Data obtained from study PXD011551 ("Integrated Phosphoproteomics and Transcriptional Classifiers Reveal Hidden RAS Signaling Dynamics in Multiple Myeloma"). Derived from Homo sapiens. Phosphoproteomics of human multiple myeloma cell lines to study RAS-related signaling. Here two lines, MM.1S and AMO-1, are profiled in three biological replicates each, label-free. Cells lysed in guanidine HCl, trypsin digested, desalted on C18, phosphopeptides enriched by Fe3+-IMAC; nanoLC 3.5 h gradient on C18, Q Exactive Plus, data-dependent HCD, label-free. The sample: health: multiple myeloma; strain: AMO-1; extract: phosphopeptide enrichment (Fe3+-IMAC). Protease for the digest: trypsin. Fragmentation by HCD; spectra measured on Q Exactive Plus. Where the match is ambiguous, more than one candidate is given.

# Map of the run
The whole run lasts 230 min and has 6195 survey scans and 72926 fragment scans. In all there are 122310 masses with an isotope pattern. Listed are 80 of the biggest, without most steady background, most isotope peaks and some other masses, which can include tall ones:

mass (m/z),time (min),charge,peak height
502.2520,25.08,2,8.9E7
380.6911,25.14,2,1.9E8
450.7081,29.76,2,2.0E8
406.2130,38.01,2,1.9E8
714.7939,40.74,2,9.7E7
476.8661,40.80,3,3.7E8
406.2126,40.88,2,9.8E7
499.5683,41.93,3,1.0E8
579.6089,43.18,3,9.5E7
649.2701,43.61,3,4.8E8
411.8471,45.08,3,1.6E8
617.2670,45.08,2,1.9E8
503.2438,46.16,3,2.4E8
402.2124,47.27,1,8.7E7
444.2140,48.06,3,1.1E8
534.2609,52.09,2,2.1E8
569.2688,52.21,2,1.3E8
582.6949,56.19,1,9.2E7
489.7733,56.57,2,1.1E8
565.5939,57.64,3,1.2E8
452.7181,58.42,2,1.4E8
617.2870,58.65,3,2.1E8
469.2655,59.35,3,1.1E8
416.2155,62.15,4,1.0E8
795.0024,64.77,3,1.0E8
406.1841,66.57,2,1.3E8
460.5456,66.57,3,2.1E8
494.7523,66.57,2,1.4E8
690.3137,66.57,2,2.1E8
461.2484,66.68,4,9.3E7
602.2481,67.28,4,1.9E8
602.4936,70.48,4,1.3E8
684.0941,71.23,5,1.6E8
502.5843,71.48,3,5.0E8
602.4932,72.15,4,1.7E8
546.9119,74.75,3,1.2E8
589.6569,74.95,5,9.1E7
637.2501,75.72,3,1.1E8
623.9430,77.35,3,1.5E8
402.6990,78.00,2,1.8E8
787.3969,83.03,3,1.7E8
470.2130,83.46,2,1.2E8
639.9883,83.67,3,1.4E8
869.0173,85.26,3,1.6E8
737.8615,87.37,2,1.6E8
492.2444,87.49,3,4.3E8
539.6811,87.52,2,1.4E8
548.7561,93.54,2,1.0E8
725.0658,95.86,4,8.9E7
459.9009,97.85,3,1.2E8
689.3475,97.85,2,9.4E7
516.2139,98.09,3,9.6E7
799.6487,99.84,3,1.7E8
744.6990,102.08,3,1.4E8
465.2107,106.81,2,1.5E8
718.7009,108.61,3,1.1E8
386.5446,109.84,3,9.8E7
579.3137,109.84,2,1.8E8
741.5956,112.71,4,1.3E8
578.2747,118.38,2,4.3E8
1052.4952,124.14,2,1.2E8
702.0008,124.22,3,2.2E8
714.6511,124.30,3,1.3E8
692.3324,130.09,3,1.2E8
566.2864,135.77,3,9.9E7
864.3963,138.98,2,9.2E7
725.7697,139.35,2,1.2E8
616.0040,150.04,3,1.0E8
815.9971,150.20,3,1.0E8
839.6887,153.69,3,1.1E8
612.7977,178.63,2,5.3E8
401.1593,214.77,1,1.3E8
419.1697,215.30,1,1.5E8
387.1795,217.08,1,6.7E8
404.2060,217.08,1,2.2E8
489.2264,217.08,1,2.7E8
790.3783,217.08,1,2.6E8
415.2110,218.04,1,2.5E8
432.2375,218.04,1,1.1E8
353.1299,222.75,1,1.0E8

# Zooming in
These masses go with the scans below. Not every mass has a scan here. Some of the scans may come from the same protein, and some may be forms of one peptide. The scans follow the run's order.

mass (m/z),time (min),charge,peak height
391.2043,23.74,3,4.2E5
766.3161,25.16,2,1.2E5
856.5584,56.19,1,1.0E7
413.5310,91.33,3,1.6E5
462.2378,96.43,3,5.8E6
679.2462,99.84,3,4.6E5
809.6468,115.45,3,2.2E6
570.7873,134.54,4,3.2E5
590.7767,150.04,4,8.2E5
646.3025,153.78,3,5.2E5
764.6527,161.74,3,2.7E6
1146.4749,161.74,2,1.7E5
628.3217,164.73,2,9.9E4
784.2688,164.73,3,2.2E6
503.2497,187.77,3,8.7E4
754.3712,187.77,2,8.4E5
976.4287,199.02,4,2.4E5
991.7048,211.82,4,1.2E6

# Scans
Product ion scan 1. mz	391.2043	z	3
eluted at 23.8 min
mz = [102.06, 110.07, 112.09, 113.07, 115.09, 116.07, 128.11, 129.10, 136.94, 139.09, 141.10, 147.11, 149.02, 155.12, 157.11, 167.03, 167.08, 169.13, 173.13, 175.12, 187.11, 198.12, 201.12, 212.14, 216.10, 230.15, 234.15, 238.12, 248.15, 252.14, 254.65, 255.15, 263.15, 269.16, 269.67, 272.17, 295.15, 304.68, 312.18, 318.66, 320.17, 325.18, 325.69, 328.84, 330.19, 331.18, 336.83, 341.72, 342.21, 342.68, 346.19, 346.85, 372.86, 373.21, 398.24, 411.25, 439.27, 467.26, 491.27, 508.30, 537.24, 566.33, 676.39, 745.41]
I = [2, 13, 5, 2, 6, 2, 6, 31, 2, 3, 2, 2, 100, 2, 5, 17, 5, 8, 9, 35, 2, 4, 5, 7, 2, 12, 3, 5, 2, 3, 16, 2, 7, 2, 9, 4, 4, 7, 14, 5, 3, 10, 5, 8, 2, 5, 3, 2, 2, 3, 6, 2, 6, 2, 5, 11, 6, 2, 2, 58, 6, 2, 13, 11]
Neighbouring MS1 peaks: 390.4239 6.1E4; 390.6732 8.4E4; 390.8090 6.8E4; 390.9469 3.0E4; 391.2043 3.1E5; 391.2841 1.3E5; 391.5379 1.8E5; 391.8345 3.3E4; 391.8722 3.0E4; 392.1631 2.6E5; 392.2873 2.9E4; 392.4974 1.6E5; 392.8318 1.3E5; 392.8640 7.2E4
What each peak is:
* 110.07 = imm(H)
* 112.09 = imm(R-NH3)
* 157.11 = y1-H2O
* 173.13 = a2
* 175.12 = y1
* 201.12 = b2
* 248.15 = b5-H3PO4^2
* 254.65 = y4^2
* 295.15 = y2-NH3
* 312.18 = y2
* 373.21 = y7-H3PO4^2
* 398.24 = b4-H3PO4
* 411.25 = y3
* 491.27 = y4-NH3
* 508.30 = y4
* 566.33 = b6-H3PO4
* 676.39 = y6
* 745.41 = y7-H3PO4
Match: VTKS[+79.9663]PAPVHR
P(correct): 99%

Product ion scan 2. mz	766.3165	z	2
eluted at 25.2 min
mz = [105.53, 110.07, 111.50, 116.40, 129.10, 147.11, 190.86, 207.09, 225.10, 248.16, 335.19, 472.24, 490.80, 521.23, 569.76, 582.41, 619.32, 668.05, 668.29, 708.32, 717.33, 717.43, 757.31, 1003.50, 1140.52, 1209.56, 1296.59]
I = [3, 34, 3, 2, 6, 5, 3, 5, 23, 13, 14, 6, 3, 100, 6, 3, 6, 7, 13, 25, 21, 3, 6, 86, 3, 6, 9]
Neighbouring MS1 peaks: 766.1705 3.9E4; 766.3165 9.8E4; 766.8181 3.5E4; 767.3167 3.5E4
What each peak is:
* 110.07 = imm(H)
* 129.10 = y1-H2O
* 147.11 = y1
* 207.09 = b2-H2O
* 225.10 = b2
* 248.16 = y2
* 335.19 = y3
* 717.33 = precursor-H3PO4^2
* 757.31 = precursor-H2O^2
* 1140.52 = y11
* 1209.56 = y12-H3PO4
* 1296.59 = y13-H3PO4
Match: HSS[+79.9663]SSSQSSEISTK
P(correct): 35%
Also possible: HSSSSSQSS[+79.9663]EISTK (10%); HSSSSS[+79.9663]QSSEISTK (10%); HSSSSSQS[+79.9663]SEISTK (10%)

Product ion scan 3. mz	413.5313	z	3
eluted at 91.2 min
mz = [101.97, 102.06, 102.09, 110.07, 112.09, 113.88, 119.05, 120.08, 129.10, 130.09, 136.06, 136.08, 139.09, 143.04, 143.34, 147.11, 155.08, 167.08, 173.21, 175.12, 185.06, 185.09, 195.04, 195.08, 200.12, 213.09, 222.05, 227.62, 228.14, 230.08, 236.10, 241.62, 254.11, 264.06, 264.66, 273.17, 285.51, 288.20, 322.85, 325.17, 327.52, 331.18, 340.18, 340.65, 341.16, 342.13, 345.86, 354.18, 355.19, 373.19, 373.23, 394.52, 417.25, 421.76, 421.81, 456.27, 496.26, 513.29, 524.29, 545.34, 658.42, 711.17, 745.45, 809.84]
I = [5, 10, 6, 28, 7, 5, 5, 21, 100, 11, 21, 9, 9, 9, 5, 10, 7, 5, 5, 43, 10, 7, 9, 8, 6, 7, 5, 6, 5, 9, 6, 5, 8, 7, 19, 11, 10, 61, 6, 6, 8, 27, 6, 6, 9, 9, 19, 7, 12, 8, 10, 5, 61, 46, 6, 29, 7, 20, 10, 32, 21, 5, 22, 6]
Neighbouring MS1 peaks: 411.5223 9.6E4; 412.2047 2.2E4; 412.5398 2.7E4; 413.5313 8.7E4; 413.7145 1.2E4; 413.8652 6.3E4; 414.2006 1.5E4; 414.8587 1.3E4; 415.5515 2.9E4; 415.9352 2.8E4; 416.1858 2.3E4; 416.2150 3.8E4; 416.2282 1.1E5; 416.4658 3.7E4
What each peak is:
* 102.06 = imm(E)
* 112.09 = imm(R-NH3)
* 167.08 = internal PS-H2O
* 175.12 = y1
* 185.09 = internal PS
* 200.12 = y3-H2O^2
* 230.08 = b2
* 264.66 = y4-NH3^2
* 273.17 = y4^2
* 288.20 = y2
* 373.23 = y6^2
* 417.25 = y3
* 421.76 = y7^2
* 456.27 = y8-H3PO4^2
* 513.29 = y9-H3PO4^2
* 545.34 = y4
* 658.42 = y5
* 745.45 = y6
Match: DNS[+79.9663]PSLKEIR
P(correct): 99%

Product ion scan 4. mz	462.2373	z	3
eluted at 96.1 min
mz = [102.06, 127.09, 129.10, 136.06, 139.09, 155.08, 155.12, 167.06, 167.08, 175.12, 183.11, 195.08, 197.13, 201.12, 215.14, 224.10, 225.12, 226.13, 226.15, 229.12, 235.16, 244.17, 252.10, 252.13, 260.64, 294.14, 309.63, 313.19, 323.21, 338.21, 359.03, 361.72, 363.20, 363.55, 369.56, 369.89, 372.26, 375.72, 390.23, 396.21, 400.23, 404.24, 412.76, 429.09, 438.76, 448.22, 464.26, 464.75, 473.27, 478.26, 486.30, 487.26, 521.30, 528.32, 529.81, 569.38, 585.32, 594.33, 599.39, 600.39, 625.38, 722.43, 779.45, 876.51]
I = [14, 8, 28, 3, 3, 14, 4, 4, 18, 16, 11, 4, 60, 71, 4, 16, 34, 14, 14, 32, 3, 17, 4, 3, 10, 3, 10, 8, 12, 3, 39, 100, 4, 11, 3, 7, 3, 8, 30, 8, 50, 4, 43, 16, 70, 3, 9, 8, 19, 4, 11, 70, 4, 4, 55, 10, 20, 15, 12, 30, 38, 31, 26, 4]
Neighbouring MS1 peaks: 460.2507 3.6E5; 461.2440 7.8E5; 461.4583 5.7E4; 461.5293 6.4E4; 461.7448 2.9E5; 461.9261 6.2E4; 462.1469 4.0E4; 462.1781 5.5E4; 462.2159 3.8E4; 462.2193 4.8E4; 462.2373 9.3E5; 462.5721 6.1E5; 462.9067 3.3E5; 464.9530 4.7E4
What each peak is:
* 102.06 = imm(E)
* 127.09 = internal PG-CO
* 155.08 = internal PG
* 175.12 = y1
* 201.12 = a2
* 226.15 = internal PK
* 229.12 = b2
* 252.13 = internal PGP
* 313.19 = y6^2
* 323.21 = internal PPK
* 361.72 = y7^2
* 390.23 = y8^2
* 400.23 = y4
* 438.76 = y9^2
* 473.27 = y10-H3PO4^2
* 528.32 = y5
* 529.81 = y11-H3PO4^2
* 594.33 = y12-H3PO4^2
* 625.38 = y6
* 722.43 = y7
* 779.45 = y8
* 876.51 = y9
Match: VELS[+79.9663]PGPPKPAGR
P(correct): 99%

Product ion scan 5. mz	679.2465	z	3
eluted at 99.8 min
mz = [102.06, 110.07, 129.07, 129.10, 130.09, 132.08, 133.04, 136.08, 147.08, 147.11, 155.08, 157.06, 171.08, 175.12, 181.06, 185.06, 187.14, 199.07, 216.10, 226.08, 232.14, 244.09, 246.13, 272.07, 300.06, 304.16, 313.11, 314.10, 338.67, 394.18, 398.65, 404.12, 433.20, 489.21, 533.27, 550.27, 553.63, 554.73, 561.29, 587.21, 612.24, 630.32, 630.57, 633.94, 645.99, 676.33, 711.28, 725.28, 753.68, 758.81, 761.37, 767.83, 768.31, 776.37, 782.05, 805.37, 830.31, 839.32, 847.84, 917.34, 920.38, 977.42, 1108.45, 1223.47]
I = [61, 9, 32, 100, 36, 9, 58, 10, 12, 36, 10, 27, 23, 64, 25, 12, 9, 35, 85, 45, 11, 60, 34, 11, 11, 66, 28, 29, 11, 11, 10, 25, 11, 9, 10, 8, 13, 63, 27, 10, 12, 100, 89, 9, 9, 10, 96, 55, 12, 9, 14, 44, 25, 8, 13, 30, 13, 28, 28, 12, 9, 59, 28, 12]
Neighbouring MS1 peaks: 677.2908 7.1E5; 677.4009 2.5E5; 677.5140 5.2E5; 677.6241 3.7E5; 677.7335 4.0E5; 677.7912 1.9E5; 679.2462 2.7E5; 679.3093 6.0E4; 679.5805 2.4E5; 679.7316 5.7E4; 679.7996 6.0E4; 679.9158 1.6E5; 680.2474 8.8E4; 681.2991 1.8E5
What each peak is:
* 102.06 = imm(E)
* 133.04 = imm(C(cam))
* 175.12 = y1
* 216.10 = a2
* 226.08 = b2-H2O
* 244.09 = b2
* 304.16 = y2
* 338.67 = y5^2
* 394.18 = y6-H2O^2
* 404.12 = b3
* 433.20 = y3
* 489.21 = y8^2
* 554.73 = y9^2
* 561.29 = y4
* 612.24 = y10^2
* 676.33 = y5
* 711.28 = y12-H3PO4^2
* 767.83 = y13-H3PO4^2
* 805.37 = y6
* 847.84 = y14-H3PO4^2
* 977.42 = y8
* 1108.45 = y9
* 1223.47 = y10
Match: NEC[+57.0215]IS[+79.9663]EDMGDEDKEER
P(correct): 99%

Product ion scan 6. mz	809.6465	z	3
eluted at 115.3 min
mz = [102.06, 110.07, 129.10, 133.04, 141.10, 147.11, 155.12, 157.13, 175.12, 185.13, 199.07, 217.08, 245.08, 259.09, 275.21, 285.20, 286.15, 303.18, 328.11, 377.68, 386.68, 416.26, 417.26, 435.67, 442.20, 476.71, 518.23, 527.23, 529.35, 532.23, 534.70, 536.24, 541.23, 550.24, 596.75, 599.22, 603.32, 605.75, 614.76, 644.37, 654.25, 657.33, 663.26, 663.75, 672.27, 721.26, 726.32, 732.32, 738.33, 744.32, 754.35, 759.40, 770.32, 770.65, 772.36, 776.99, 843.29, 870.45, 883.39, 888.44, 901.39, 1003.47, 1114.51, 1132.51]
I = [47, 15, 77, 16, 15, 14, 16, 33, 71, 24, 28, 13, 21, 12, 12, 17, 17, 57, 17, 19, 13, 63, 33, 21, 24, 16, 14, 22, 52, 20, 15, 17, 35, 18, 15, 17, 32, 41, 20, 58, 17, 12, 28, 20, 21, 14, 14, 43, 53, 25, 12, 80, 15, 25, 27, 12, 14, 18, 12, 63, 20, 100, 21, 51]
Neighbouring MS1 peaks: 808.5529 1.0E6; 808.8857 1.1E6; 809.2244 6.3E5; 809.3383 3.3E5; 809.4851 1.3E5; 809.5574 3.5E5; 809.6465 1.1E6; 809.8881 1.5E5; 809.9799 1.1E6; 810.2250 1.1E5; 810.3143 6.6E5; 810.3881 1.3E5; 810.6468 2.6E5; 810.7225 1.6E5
What each peak is:
* 102.06 = imm(E)
* 175.12 = y1
* 217.08 = internal DE-CO
* 245.08 = internal DE
* 259.09 = internal EE
* 285.20 = b2
* 286.15 = y2-NH3
* 303.18 = y2
* 386.68 = b7-H3PO4^2
* 416.26 = y3
* 435.67 = b7^2
* 529.35 = y4
* 534.70 = b9-H3PO4^2
* 599.22 = b10-H3PO4^2
* 644.37 = y5
* 657.33 = b6-H3PO4
* 721.26 = b12-H3PO4^2
* 759.40 = y6
* 772.36 = b7-H3PO4
* 776.99 = precursor-H3PO4^3
* 843.29 = b14-H3PO4^2
* 888.44 = y7
* 901.39 = b8-H3PO4
* 1003.47 = y8
* 1114.51 = y9-H2O
* 1132.51 = y9
Match: RKTS[+79.9663]SDDES[+79.9663]EEDEDDLLQR
P(correct): 35%
Also possible: RKTSS[+79.9663]DDES[+79.9663]EEDEDDLLQR (35%); RKT[+79.9663]SSDDES[+79.9663]EEDEDDLLQR (25%)

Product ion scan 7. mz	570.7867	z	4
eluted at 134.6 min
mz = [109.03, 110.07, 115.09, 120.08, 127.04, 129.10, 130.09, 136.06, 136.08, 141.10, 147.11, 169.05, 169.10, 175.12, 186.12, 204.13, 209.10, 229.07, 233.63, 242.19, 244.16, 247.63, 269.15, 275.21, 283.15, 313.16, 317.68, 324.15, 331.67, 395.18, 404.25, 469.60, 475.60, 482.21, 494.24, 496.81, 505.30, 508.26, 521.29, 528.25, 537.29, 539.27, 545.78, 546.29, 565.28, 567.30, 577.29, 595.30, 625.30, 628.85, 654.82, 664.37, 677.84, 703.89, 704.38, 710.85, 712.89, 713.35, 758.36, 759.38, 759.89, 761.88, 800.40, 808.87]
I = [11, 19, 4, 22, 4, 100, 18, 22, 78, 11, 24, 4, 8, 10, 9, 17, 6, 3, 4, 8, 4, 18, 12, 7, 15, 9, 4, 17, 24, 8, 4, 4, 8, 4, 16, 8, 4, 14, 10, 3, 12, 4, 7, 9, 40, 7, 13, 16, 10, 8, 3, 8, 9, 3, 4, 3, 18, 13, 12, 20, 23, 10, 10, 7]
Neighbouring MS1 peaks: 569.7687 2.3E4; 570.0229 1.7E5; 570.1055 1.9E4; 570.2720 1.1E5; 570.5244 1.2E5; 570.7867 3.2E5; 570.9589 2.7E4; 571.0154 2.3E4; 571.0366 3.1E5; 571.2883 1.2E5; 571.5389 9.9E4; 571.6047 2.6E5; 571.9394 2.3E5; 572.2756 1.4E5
What each peak is:
* 110.07 = imm(H)
* 129.10 = y1-H2O
* 130.09 = y1-NH3
* 136.08 = imm(Y)
* 147.11 = y1
* 275.21 = y2
* 324.15 = b2
* 395.18 = b3
* 482.21 = b4
* 508.26 = y14^3
* 546.29 = precursor-H3PO4^4
* 567.30 = a5
* 577.29 = b5-H2O
* 595.30 = b5
* 628.85 = y12-H3PO4^2
* 664.37 = y13-H3PO4^2
* 677.84 = y12^2
* 712.89 = y14-H3PO4^2
* 713.35 = y13^2
* 758.36 = b6
* 761.88 = y14^2
Match: WHASLYPASGRSS[+79.9663]PVESLKK
P(correct): 40%
Also possible: WHASLYPASGRSSPVES[+79.9663]LKK (25%); WHASLYPASGRS[+79.9663]SPVESLKK (15%); WHASLYPAS[+79.9663]GRSSPVESLKK (5%)

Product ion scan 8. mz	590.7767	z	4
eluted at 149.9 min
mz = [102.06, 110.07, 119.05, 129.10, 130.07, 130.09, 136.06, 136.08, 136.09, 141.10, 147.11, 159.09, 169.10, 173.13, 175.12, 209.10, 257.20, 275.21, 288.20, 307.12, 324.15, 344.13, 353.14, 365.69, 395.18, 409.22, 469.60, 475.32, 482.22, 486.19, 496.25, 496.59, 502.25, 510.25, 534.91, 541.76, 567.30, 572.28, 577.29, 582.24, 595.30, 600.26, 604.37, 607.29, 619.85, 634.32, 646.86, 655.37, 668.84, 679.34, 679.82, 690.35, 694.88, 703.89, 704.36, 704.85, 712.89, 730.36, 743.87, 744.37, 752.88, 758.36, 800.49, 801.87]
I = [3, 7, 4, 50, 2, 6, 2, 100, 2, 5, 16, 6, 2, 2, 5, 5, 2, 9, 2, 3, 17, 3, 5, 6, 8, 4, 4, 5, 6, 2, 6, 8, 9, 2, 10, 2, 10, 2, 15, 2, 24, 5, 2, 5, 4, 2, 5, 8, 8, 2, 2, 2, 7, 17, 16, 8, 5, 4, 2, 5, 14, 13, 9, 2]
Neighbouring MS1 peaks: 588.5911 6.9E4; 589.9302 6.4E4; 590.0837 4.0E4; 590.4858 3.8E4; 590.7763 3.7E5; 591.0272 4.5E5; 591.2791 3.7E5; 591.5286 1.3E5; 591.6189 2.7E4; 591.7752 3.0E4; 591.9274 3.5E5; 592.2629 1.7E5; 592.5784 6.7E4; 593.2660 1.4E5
What each peak is:
* 102.06 = imm(E)
* 110.07 = imm(H)
* 129.10 = y1-H2O
* 130.09 = y1-NH3
* 136.08 = imm(Y)
* 141.10 = internal PA-CO
* 147.11 = y1
* 159.09 = imm(W)
* 169.10 = internal PA
* 209.10 = internal HA
* 257.20 = y2-H2O
* 275.21 = y2
* 324.15 = b2
* 395.18 = b3
* 409.22 = internal HASL
* 475.32 = y4
* 482.22 = b4
* 534.91 = y14^3
* 567.30 = a5
* 577.29 = b5-H2O
* 595.30 = b5
* 604.37 = y5
* 634.32 = y11^2
* 668.84 = y12-H3PO4^2
* 730.36 = a6
* 752.88 = y14-H3PO4^2
* 758.36 = b6
* 800.49 = y7
* 801.87 = y14^2
Match: WHASLYPAS[+79.9663]GRSS[+79.9663]PVESLKK
P(correct): 55%
Also possible: WHASLYPASGRS[+79.9663]S[+79.9663]PVESLKK (30%); WHASLYPAS[+79.9663]GRS[+79.9663]SPVESLKK (15%)

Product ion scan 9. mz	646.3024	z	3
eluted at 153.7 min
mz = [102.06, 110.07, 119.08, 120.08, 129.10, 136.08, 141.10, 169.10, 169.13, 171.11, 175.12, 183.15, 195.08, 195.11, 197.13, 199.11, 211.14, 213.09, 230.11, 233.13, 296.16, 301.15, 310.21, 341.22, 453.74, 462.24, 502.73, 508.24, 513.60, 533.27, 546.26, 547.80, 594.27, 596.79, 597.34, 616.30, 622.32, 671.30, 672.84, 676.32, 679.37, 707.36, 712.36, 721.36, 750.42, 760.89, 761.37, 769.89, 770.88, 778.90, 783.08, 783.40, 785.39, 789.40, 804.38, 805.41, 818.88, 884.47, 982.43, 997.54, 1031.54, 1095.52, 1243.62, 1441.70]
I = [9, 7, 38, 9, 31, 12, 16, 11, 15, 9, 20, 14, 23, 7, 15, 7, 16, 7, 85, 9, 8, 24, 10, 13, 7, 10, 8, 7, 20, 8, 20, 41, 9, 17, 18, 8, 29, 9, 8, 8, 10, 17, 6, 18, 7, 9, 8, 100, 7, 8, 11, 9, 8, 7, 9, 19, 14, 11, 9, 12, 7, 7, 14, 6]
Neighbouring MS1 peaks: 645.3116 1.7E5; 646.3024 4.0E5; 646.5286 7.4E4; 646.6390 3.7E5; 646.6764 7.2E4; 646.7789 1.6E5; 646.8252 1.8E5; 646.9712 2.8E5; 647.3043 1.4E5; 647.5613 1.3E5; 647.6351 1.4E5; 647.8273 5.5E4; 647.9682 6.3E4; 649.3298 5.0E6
What each peak is:
* 175.12 = y1
* 213.09 = b2-NH3
* 230.11 = b2
* 296.16 = internal PPT
* 301.15 = b3
* 462.24 = y3
* 508.24 = internal PPTPD
* 546.26 = y13^3
* 622.32 = y10-H3PO4^2
* 671.30 = y10^2
* 672.84 = y11-H3PO4^2
* 721.36 = y12-H3PO4^2
* 769.89 = y13-H3PO4^2
* 804.38 = y6-H3PO4
* 805.41 = y14-H3PO4^2
* 818.88 = y13^2
* 1031.54 = y8-H3PO4
* 1243.62 = y10-H3PO4
Match: TQAPPTPDKVQMT[+79.9663]WTR
P(correct): 95%

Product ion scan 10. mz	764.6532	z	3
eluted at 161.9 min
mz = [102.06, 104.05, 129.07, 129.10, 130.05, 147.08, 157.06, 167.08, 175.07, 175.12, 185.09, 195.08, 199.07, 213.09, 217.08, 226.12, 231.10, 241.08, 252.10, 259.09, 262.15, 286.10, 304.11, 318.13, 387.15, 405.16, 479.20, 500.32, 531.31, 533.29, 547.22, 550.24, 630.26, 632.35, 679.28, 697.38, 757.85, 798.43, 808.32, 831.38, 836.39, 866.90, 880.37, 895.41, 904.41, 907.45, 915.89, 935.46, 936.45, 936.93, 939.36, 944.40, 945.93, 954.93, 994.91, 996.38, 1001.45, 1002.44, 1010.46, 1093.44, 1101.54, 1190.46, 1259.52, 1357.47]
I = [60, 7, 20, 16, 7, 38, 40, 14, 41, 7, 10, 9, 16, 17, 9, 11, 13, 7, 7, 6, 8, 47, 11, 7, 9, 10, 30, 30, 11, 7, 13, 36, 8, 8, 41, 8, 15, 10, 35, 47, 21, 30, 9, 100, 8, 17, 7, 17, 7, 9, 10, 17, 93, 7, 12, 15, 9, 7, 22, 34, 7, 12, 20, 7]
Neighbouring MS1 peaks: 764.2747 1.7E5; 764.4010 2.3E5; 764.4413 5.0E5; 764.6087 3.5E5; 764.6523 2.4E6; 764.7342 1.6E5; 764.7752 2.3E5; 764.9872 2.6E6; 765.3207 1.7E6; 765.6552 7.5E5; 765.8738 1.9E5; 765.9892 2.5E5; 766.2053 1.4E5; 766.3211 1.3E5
What each peak is:
* 102.06 = imm(E)
* 104.05 = imm(M)
* 129.07 = internal GA
* 147.08 = a2
* 157.06 = b2-H2O
* 175.07 = b2
* 175.12 = y1
* 199.07 = internal SE-H2O
* 217.08 = internal SE
* 231.10 = y4-H2O^2
* 241.08 = internal EE-H2O
* 259.09 = internal EE
* 262.15 = y2
* 286.10 = b3-H2O
* 304.11 = b3
* 318.13 = internal SET
* 387.15 = b4-H2O
* 405.16 = b4
* 479.20 = y4
* 547.22 = y10^2
* 550.24 = y5
* 630.26 = y12-H3PO4^2
* 679.28 = y6
* 757.85 = y14-H3PO4^2
* 808.32 = y7
* 831.38 = y15-H3PO4^2
* 836.39 = b8
* 866.90 = y16-H3PO4^2
* 880.37 = y15^2
* 895.41 = y17-H3PO4^2
* 915.89 = y16^2
* 935.46 = b9
* 939.36 = y8
* 944.40 = y17^2
* 945.93 = y18-H3PO4^2
* 994.91 = y18^2
* 996.38 = y9
* 1010.46 = y19-H3PO4^2
* 1093.44 = y10
* 1101.54 = b11-H3PO4
* 1259.52 = y12-H3PO4
Match: SSETGAFRVPS[+79.9663]PGMEEAGC[+57.0215]SR
P(correct): 99%

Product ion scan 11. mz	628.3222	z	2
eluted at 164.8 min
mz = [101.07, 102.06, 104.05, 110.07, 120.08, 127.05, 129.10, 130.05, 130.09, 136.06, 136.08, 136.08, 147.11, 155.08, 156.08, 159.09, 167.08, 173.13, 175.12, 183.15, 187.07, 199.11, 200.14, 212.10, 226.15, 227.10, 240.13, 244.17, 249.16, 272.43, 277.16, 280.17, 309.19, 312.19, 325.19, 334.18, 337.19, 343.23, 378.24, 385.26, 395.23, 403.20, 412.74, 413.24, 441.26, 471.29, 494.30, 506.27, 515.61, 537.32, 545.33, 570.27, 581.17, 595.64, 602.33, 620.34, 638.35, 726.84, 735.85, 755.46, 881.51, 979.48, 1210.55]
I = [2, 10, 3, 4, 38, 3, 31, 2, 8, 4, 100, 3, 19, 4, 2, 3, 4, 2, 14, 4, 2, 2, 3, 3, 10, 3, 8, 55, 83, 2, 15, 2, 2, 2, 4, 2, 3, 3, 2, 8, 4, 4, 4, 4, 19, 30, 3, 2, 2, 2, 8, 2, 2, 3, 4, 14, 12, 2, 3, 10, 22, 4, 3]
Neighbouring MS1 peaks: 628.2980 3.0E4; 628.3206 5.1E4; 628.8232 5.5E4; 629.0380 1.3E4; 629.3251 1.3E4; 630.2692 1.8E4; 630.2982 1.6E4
What each peak is:
* 129.10 = y1-H2O
* 130.09 = y1-NH3
* 136.08 = imm(Y)
* 147.11 = y1
* 226.15 = y2-H2O
* 244.17 = y2
* 249.16 = a2
* 277.16 = b2
* 312.19 = internal PIT
* 334.18 = b3
* 343.23 = y3
* 378.24 = y7^2
* 403.20 = b4-H3PO4
* 412.74 = y8-H3PO4^2
* 413.24 = internal PITT
* 441.26 = y9-H3PO4^2
* 545.33 = y5
* 755.46 = y7
* 881.51 = y9-H3PO4
* 979.48 = y9
Match: YLGS[+79.9663]PITTVPK
P(correct): 99%

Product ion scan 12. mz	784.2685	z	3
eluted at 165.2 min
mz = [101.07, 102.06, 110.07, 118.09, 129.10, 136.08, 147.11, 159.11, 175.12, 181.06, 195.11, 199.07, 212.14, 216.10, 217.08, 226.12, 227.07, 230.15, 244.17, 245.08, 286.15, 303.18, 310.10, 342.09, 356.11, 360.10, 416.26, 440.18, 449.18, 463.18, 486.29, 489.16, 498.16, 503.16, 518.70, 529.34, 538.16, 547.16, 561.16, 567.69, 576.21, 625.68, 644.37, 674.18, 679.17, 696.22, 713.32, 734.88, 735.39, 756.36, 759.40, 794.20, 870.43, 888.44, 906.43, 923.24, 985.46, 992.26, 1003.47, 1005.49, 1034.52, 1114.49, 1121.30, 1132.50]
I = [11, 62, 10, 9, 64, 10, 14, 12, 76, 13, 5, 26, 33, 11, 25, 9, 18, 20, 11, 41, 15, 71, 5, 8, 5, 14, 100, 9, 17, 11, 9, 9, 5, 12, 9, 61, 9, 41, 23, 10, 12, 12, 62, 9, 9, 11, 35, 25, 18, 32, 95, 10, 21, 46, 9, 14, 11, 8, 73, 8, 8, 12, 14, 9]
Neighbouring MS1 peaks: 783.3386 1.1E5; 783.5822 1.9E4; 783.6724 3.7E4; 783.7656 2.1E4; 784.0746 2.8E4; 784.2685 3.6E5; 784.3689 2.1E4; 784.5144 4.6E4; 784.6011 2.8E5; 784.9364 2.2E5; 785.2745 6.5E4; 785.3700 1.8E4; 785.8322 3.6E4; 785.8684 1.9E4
What each peak is:
* 101.07 = imm(Q)
* 102.06 = imm(E)
* 175.12 = y1
* 212.14 = b2-H2O
* 217.08 = internal DE-CO
* 227.07 = internal DE-H2O
* 230.15 = b2
* 245.08 = internal DE
* 286.15 = y2-NH3
* 303.18 = y2
* 342.09 = internal DDE-H2O
* 360.10 = internal DDE
* 416.26 = y3
* 503.16 = internal EEDE
* 529.34 = y4
* 561.16 = b9-H3PO4^2
* 625.68 = b10-H3PO4^2
* 644.37 = y5
* 679.17 = b5
* 696.22 = b6-H3PO4
* 759.40 = y6
* 794.20 = b6
* 870.43 = y7-H2O
* 888.44 = y7
* 923.24 = b7
* 985.46 = y8-H2O
* 992.26 = b8-H3PO4
* 1003.47 = y8
* 1114.49 = y9-H2O
* 1121.30 = b9-H3PO4
* 1132.50 = y9
Match: KTS[+79.9663]S[+79.9663]DDES[+79.9663]EEDEDDLLQR
P(correct): 80%
Also possible: KT[+79.9663]S[+79.9663]SDDES[+79.9663]EEDEDDLLQR (10%); KT[+79.9663]SS[+79.9663]DDES[+79.9663]EEDEDDLLQR (5%)

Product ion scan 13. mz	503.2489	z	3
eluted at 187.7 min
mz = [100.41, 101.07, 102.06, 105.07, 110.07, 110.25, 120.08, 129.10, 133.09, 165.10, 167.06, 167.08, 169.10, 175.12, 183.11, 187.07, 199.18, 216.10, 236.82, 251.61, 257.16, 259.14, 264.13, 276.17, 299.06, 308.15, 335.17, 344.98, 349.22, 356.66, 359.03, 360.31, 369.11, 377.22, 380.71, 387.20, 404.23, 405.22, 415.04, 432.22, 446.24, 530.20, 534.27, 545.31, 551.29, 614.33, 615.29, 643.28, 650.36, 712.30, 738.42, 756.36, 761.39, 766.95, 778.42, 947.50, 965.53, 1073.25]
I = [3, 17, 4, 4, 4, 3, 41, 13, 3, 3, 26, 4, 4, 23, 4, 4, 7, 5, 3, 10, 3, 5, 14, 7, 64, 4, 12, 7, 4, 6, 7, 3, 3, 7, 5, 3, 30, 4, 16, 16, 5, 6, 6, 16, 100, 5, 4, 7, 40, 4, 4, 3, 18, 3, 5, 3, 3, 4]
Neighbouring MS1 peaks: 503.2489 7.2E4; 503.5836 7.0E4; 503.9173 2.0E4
What each peak is:
* 101.07 = imm(Q)
* 120.08 = imm(F)
* 169.10 = b2
* 175.12 = y1
* 216.10 = internal SQ
* 259.14 = y2-NH3
* 276.17 = y2
* 335.17 = b4-H3PO4
* 380.71 = y6-H2O^2
* 387.20 = y3-NH3
* 404.23 = y3
* 432.22 = b5-H3PO4
* 530.20 = b5
* 534.27 = y4-NH3
* 545.31 = b6-H3PO4
* 551.29 = y4
* 615.29 = a6
* 643.28 = b6
* 650.36 = y5
* 761.39 = y6-NH3
* 778.42 = y6
Match: APS[+79.9663]PPLSQVFQTR
P(correct): 99%

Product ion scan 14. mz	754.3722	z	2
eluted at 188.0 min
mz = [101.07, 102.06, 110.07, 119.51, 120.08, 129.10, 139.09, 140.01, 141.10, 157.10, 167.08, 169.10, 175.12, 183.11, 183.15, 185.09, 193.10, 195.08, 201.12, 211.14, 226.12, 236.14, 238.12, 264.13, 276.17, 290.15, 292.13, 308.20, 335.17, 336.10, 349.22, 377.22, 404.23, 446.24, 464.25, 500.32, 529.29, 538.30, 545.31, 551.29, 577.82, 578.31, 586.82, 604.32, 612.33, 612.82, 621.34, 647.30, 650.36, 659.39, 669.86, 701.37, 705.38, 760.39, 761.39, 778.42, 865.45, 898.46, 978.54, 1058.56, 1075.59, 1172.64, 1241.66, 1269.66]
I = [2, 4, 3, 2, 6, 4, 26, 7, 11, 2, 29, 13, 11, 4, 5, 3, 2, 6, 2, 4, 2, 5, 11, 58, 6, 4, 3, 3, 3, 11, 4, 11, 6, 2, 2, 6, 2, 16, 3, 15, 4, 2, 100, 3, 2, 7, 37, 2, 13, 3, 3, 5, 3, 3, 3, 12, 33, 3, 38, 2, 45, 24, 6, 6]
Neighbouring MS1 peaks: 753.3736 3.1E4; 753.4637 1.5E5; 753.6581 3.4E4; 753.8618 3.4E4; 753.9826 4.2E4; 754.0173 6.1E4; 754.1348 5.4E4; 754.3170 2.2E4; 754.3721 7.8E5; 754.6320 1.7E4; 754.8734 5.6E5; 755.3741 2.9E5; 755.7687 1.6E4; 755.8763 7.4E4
Same neutral mass as scan 13, in a different charge state and at about the same time. The peaks in common include that scan's b2, y1, y2, y3, y4, y5 and y6.
What each peak is:
* 101.07 = imm(Q)
* 120.08 = imm(F)
* 141.10 = a2
* 169.10 = b2
* 175.12 = y1
* 183.11 = internal LS-H2O
* 183.15 = internal PL-CO
* 201.12 = internal LS
* 211.14 = internal PL
* 238.12 = b3-H3PO4
* 276.17 = y2
* 308.20 = internal PPL
* 335.17 = b4-H3PO4
* 336.10 = b3
* 404.23 = y3
* 529.29 = y9-H2O^2
* 538.30 = y9^2
* 545.31 = b6-H3PO4
* 551.29 = y4
* 577.82 = y10-H2O^2
* 578.31 = y10-NH3^2
* 586.82 = y10^2
* 621.34 = y11-H3PO4^2
* 650.36 = y5
* 669.86 = y12-H3PO4^2
* 705.38 = precursor-H3PO4^2
* 761.39 = y6-NH3
* 778.42 = y6
* 865.45 = y7
* 978.54 = y8
* 1058.56 = y9-NH3
* 1075.59 = y9
* 1172.64 = y10
* 1241.66 = y11-H3PO4
Match: APS[+79.9663]PPLSQVFQTR
P(correct): 99%

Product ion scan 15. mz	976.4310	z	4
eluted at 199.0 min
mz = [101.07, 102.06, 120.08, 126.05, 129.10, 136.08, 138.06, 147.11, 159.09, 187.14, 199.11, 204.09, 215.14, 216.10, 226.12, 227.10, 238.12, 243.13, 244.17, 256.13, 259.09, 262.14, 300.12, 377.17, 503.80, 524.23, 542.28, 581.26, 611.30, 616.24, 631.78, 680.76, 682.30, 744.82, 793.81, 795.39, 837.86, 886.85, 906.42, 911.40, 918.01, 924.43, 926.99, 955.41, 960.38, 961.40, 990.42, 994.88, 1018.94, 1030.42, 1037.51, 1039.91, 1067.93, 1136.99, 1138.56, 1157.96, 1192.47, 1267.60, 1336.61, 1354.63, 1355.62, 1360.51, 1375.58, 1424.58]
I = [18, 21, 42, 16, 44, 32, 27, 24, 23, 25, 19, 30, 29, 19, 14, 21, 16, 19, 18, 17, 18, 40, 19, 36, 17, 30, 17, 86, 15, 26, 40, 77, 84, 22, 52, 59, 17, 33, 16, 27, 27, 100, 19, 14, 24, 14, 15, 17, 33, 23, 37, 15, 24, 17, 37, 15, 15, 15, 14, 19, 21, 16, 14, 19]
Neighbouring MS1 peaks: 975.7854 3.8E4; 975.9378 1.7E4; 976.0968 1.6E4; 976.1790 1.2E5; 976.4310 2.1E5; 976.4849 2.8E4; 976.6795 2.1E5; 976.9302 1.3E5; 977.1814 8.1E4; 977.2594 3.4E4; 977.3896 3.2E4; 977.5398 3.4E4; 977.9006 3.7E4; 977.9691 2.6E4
What each peak is:
* 101.07 = imm(Q)
* 102.06 = imm(E)
* 120.08 = imm(F)
* 129.10 = y1-H2O
* 136.08 = imm(Y)
* 147.11 = y1
* 159.09 = imm(W)
* 187.14 = internal TI-CO
* 199.11 = internal PT
* 215.14 = internal TI
* 216.10 = internal SQ
* 226.12 = internal AGP
* 227.10 = internal EP
* 238.12 = internal GPT-H2O
* 243.13 = internal IE
* 256.13 = internal GPT
* 259.09 = internal EE
* 262.14 = y2
* 377.17 = y3
* 524.23 = y4
* 542.28 = b4
* 581.26 = y5
* 611.30 = b5-H3PO4
* 616.24 = b9^2
* 631.78 = b10-H3PO4^2
* 680.76 = b10^2
* 682.30 = y6
* 744.82 = b12-H3PO4^2
* 793.81 = b12^2
* 795.39 = y7
* 837.86 = b13-H3PO4^2
* 886.85 = b13^2
* 906.42 = y8-H2O
* 911.40 = b14-H3PO4^2
* 924.43 = y8
* 960.38 = b14^2
* 990.42 = b16-H3PO4^2
* 994.88 = b15-H2O^2
* 1018.94 = b17-H3PO4^2
* 1030.42 = b16-H2O^2
* 1037.51 = y9
* 1067.93 = b17^2
* 1138.56 = y10
* 1157.96 = b19-H2O^2
* 1267.60 = y11
* 1336.61 = y12-H2O
* 1354.63 = y12
* 1360.51 = b10
* 1424.58 = b24-NH3^2
Match: RRNDS[+79.9663]YTEEEPEWFSAGPTSQSETIELTGFDDK with an M+1 precursor
P(correct): 75%
Also possible: RRNDSYT[+79.9663]EEEPEWFSAGPTSQSETIELTGFDDK with an M+1 precursor (25%)

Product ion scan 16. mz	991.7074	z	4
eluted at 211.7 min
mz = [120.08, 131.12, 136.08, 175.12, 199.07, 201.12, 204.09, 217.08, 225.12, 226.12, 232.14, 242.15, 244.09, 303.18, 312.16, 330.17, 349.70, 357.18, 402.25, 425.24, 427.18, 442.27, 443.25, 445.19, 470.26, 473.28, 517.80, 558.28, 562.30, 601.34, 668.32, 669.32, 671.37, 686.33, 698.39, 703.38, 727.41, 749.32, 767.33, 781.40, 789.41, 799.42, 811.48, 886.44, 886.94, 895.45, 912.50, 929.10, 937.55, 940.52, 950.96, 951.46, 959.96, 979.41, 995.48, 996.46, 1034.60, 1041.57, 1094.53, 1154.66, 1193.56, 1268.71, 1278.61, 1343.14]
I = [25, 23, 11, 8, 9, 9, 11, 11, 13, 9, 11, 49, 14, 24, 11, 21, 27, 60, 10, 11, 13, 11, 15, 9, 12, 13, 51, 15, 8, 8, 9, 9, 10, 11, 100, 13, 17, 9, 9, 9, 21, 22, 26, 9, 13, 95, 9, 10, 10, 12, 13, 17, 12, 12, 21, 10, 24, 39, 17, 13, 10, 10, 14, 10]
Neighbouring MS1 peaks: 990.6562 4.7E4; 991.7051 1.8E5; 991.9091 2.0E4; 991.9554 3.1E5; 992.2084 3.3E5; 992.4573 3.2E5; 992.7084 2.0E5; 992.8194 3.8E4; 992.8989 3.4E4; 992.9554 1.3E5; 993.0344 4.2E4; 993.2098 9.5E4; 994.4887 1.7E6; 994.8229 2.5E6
What each peak is:
* 175.12 = y1
* 199.07 = internal SE-H2O
* 201.12 = internal IS
* 217.08 = internal SE
* 225.12 = b2-NH3
* 226.12 = internal PQ
* 232.14 = y2
* 242.15 = b2
* 244.09 = internal QD
* 303.18 = y3
* 312.16 = internal ISE-H2O
* 330.17 = internal ISE
* 349.70 = y7^2
* 357.18 = b3
* 402.25 = y4
* 427.18 = internal EAEP
* 442.27 = a4
* 443.25 = internal ISEL
* 445.19 = internal DISE
* 470.26 = b4
* 473.28 = y5
* 601.34 = y6
* 668.32 = b6-H2O
* 686.33 = b6
* 698.39 = y7
* 703.38 = y13^2
* 781.40 = b7-H2O
* 789.41 = y15^2
* 799.42 = b7
* 811.48 = y8
* 886.44 = y17-H2O^2
* 886.94 = y17-NH3^2
* 895.45 = y17^2
* 912.50 = b8
* 940.52 = y9
* 950.96 = y18-H2O^2
* 951.46 = y18-H2O^2 iso1
* 959.96 = y18^2
* 995.48 = y19^2
* 1041.57 = y10
* 1154.66 = y11
* 1268.71 = y12
Match: LQDISELLAT[+79.9663]GAGLSES[+79.9663]EAEPDGDHNITELPQAVAGR
P(correct): 50%
Also possible: LQDISELLAT[+79.9663]GAGLS[+79.9663]ESEAEPDGDHNITELPQAVAGR (30%); LQDISELLATGAGLS[+79.9663]ES[+79.9663]EAEPDGDHNITELPQAVAGR (20%)

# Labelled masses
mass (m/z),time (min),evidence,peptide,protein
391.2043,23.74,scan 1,VTKS[+79.9663]PAPVHR,EIF4ENIF1
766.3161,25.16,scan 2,HSS[+79.9663]SSSQSSEISTK (only a guess),"ITGB1BP1, if the peptide is right"
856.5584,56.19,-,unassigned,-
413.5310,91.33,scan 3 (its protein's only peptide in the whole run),DNS[+79.9663]PSLKEIR,CMIP (rests on one peptide)
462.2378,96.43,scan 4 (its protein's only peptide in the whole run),VELS[+79.9663]PGPPKPAGR,RPUSD2 (rests on one peptide)
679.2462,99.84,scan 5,NEC[+57.0215]IS[+79.9663]EDMGDEDKEER,UIMC1
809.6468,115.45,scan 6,RKTS[+79.9663]SDDES[+79.9663]EEDEDDLLQR (site uncertain),UTP18
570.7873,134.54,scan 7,WHASLYPASGRSS[+79.9663]PVESLKK (site uncertain),EIF4ENIF1
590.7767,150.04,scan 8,WHASLYPAS[+79.9663]GRSS[+79.9663]PVESLKK (site uncertain),EIF4ENIF1
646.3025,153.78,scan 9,TQAPPTPDKVQMT[+79.9663]WTR,SLC12A7
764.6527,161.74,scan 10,SSETGAFRVPS[+79.9663]PGMEEAGC[+57.0215]SR,UIMC1
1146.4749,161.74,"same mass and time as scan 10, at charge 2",SSETGAFRVPS[+79.9663]PGMEEAGC[+57.0215]SR,UIMC1
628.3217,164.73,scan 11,YLGS[+79.9663]PITTVPK,CDC25C
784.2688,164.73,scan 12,KTS[+79.9663]S[+79.9663]DDES[+79.9663]EEDEDDLLQR (site uncertain),UTP18
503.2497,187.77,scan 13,APS[+79.9663]PPLSQVFQTR,EIF4ENIF1
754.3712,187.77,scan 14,APS[+79.9663]PPLSQVFQTR,EIF4ENIF1
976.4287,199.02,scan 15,RRNDS[+79.9663]YTEEEPEWFSAGPTSQSETIELTGFDDK with an M+1 precursor (site uncertain),EIF4ENIF1
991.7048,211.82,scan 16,LQDISELLAT[+79.9663]GAGLSES[+79.9663]EAEPDGDHNITELPQAVAGR (site uncertain),PPAN

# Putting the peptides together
- Scans 1, 7, 8, 13, 14 and 15: 4 peptides of Eukaryotic translation initiation factor 4E transporter (EIF4ENIF1, Q9NRA8). These scans cover residues 66-85, 209-241, 562-574 and 667-676 of its 985 residues.
- Scans 5 and 10: 2 peptides of BRCA1-A complex subunit RAP80 (UIMC1, Q96RL1). These scans cover residues 346-361 and 643-663 of its 719 residues.
- Scans 6 and 12: 2 peptides of U3 small nucleolar RNA-associated protein 18 homolog (UTP18, Q9Y5J1). These scans cover residues 202-220 of its 556 residues.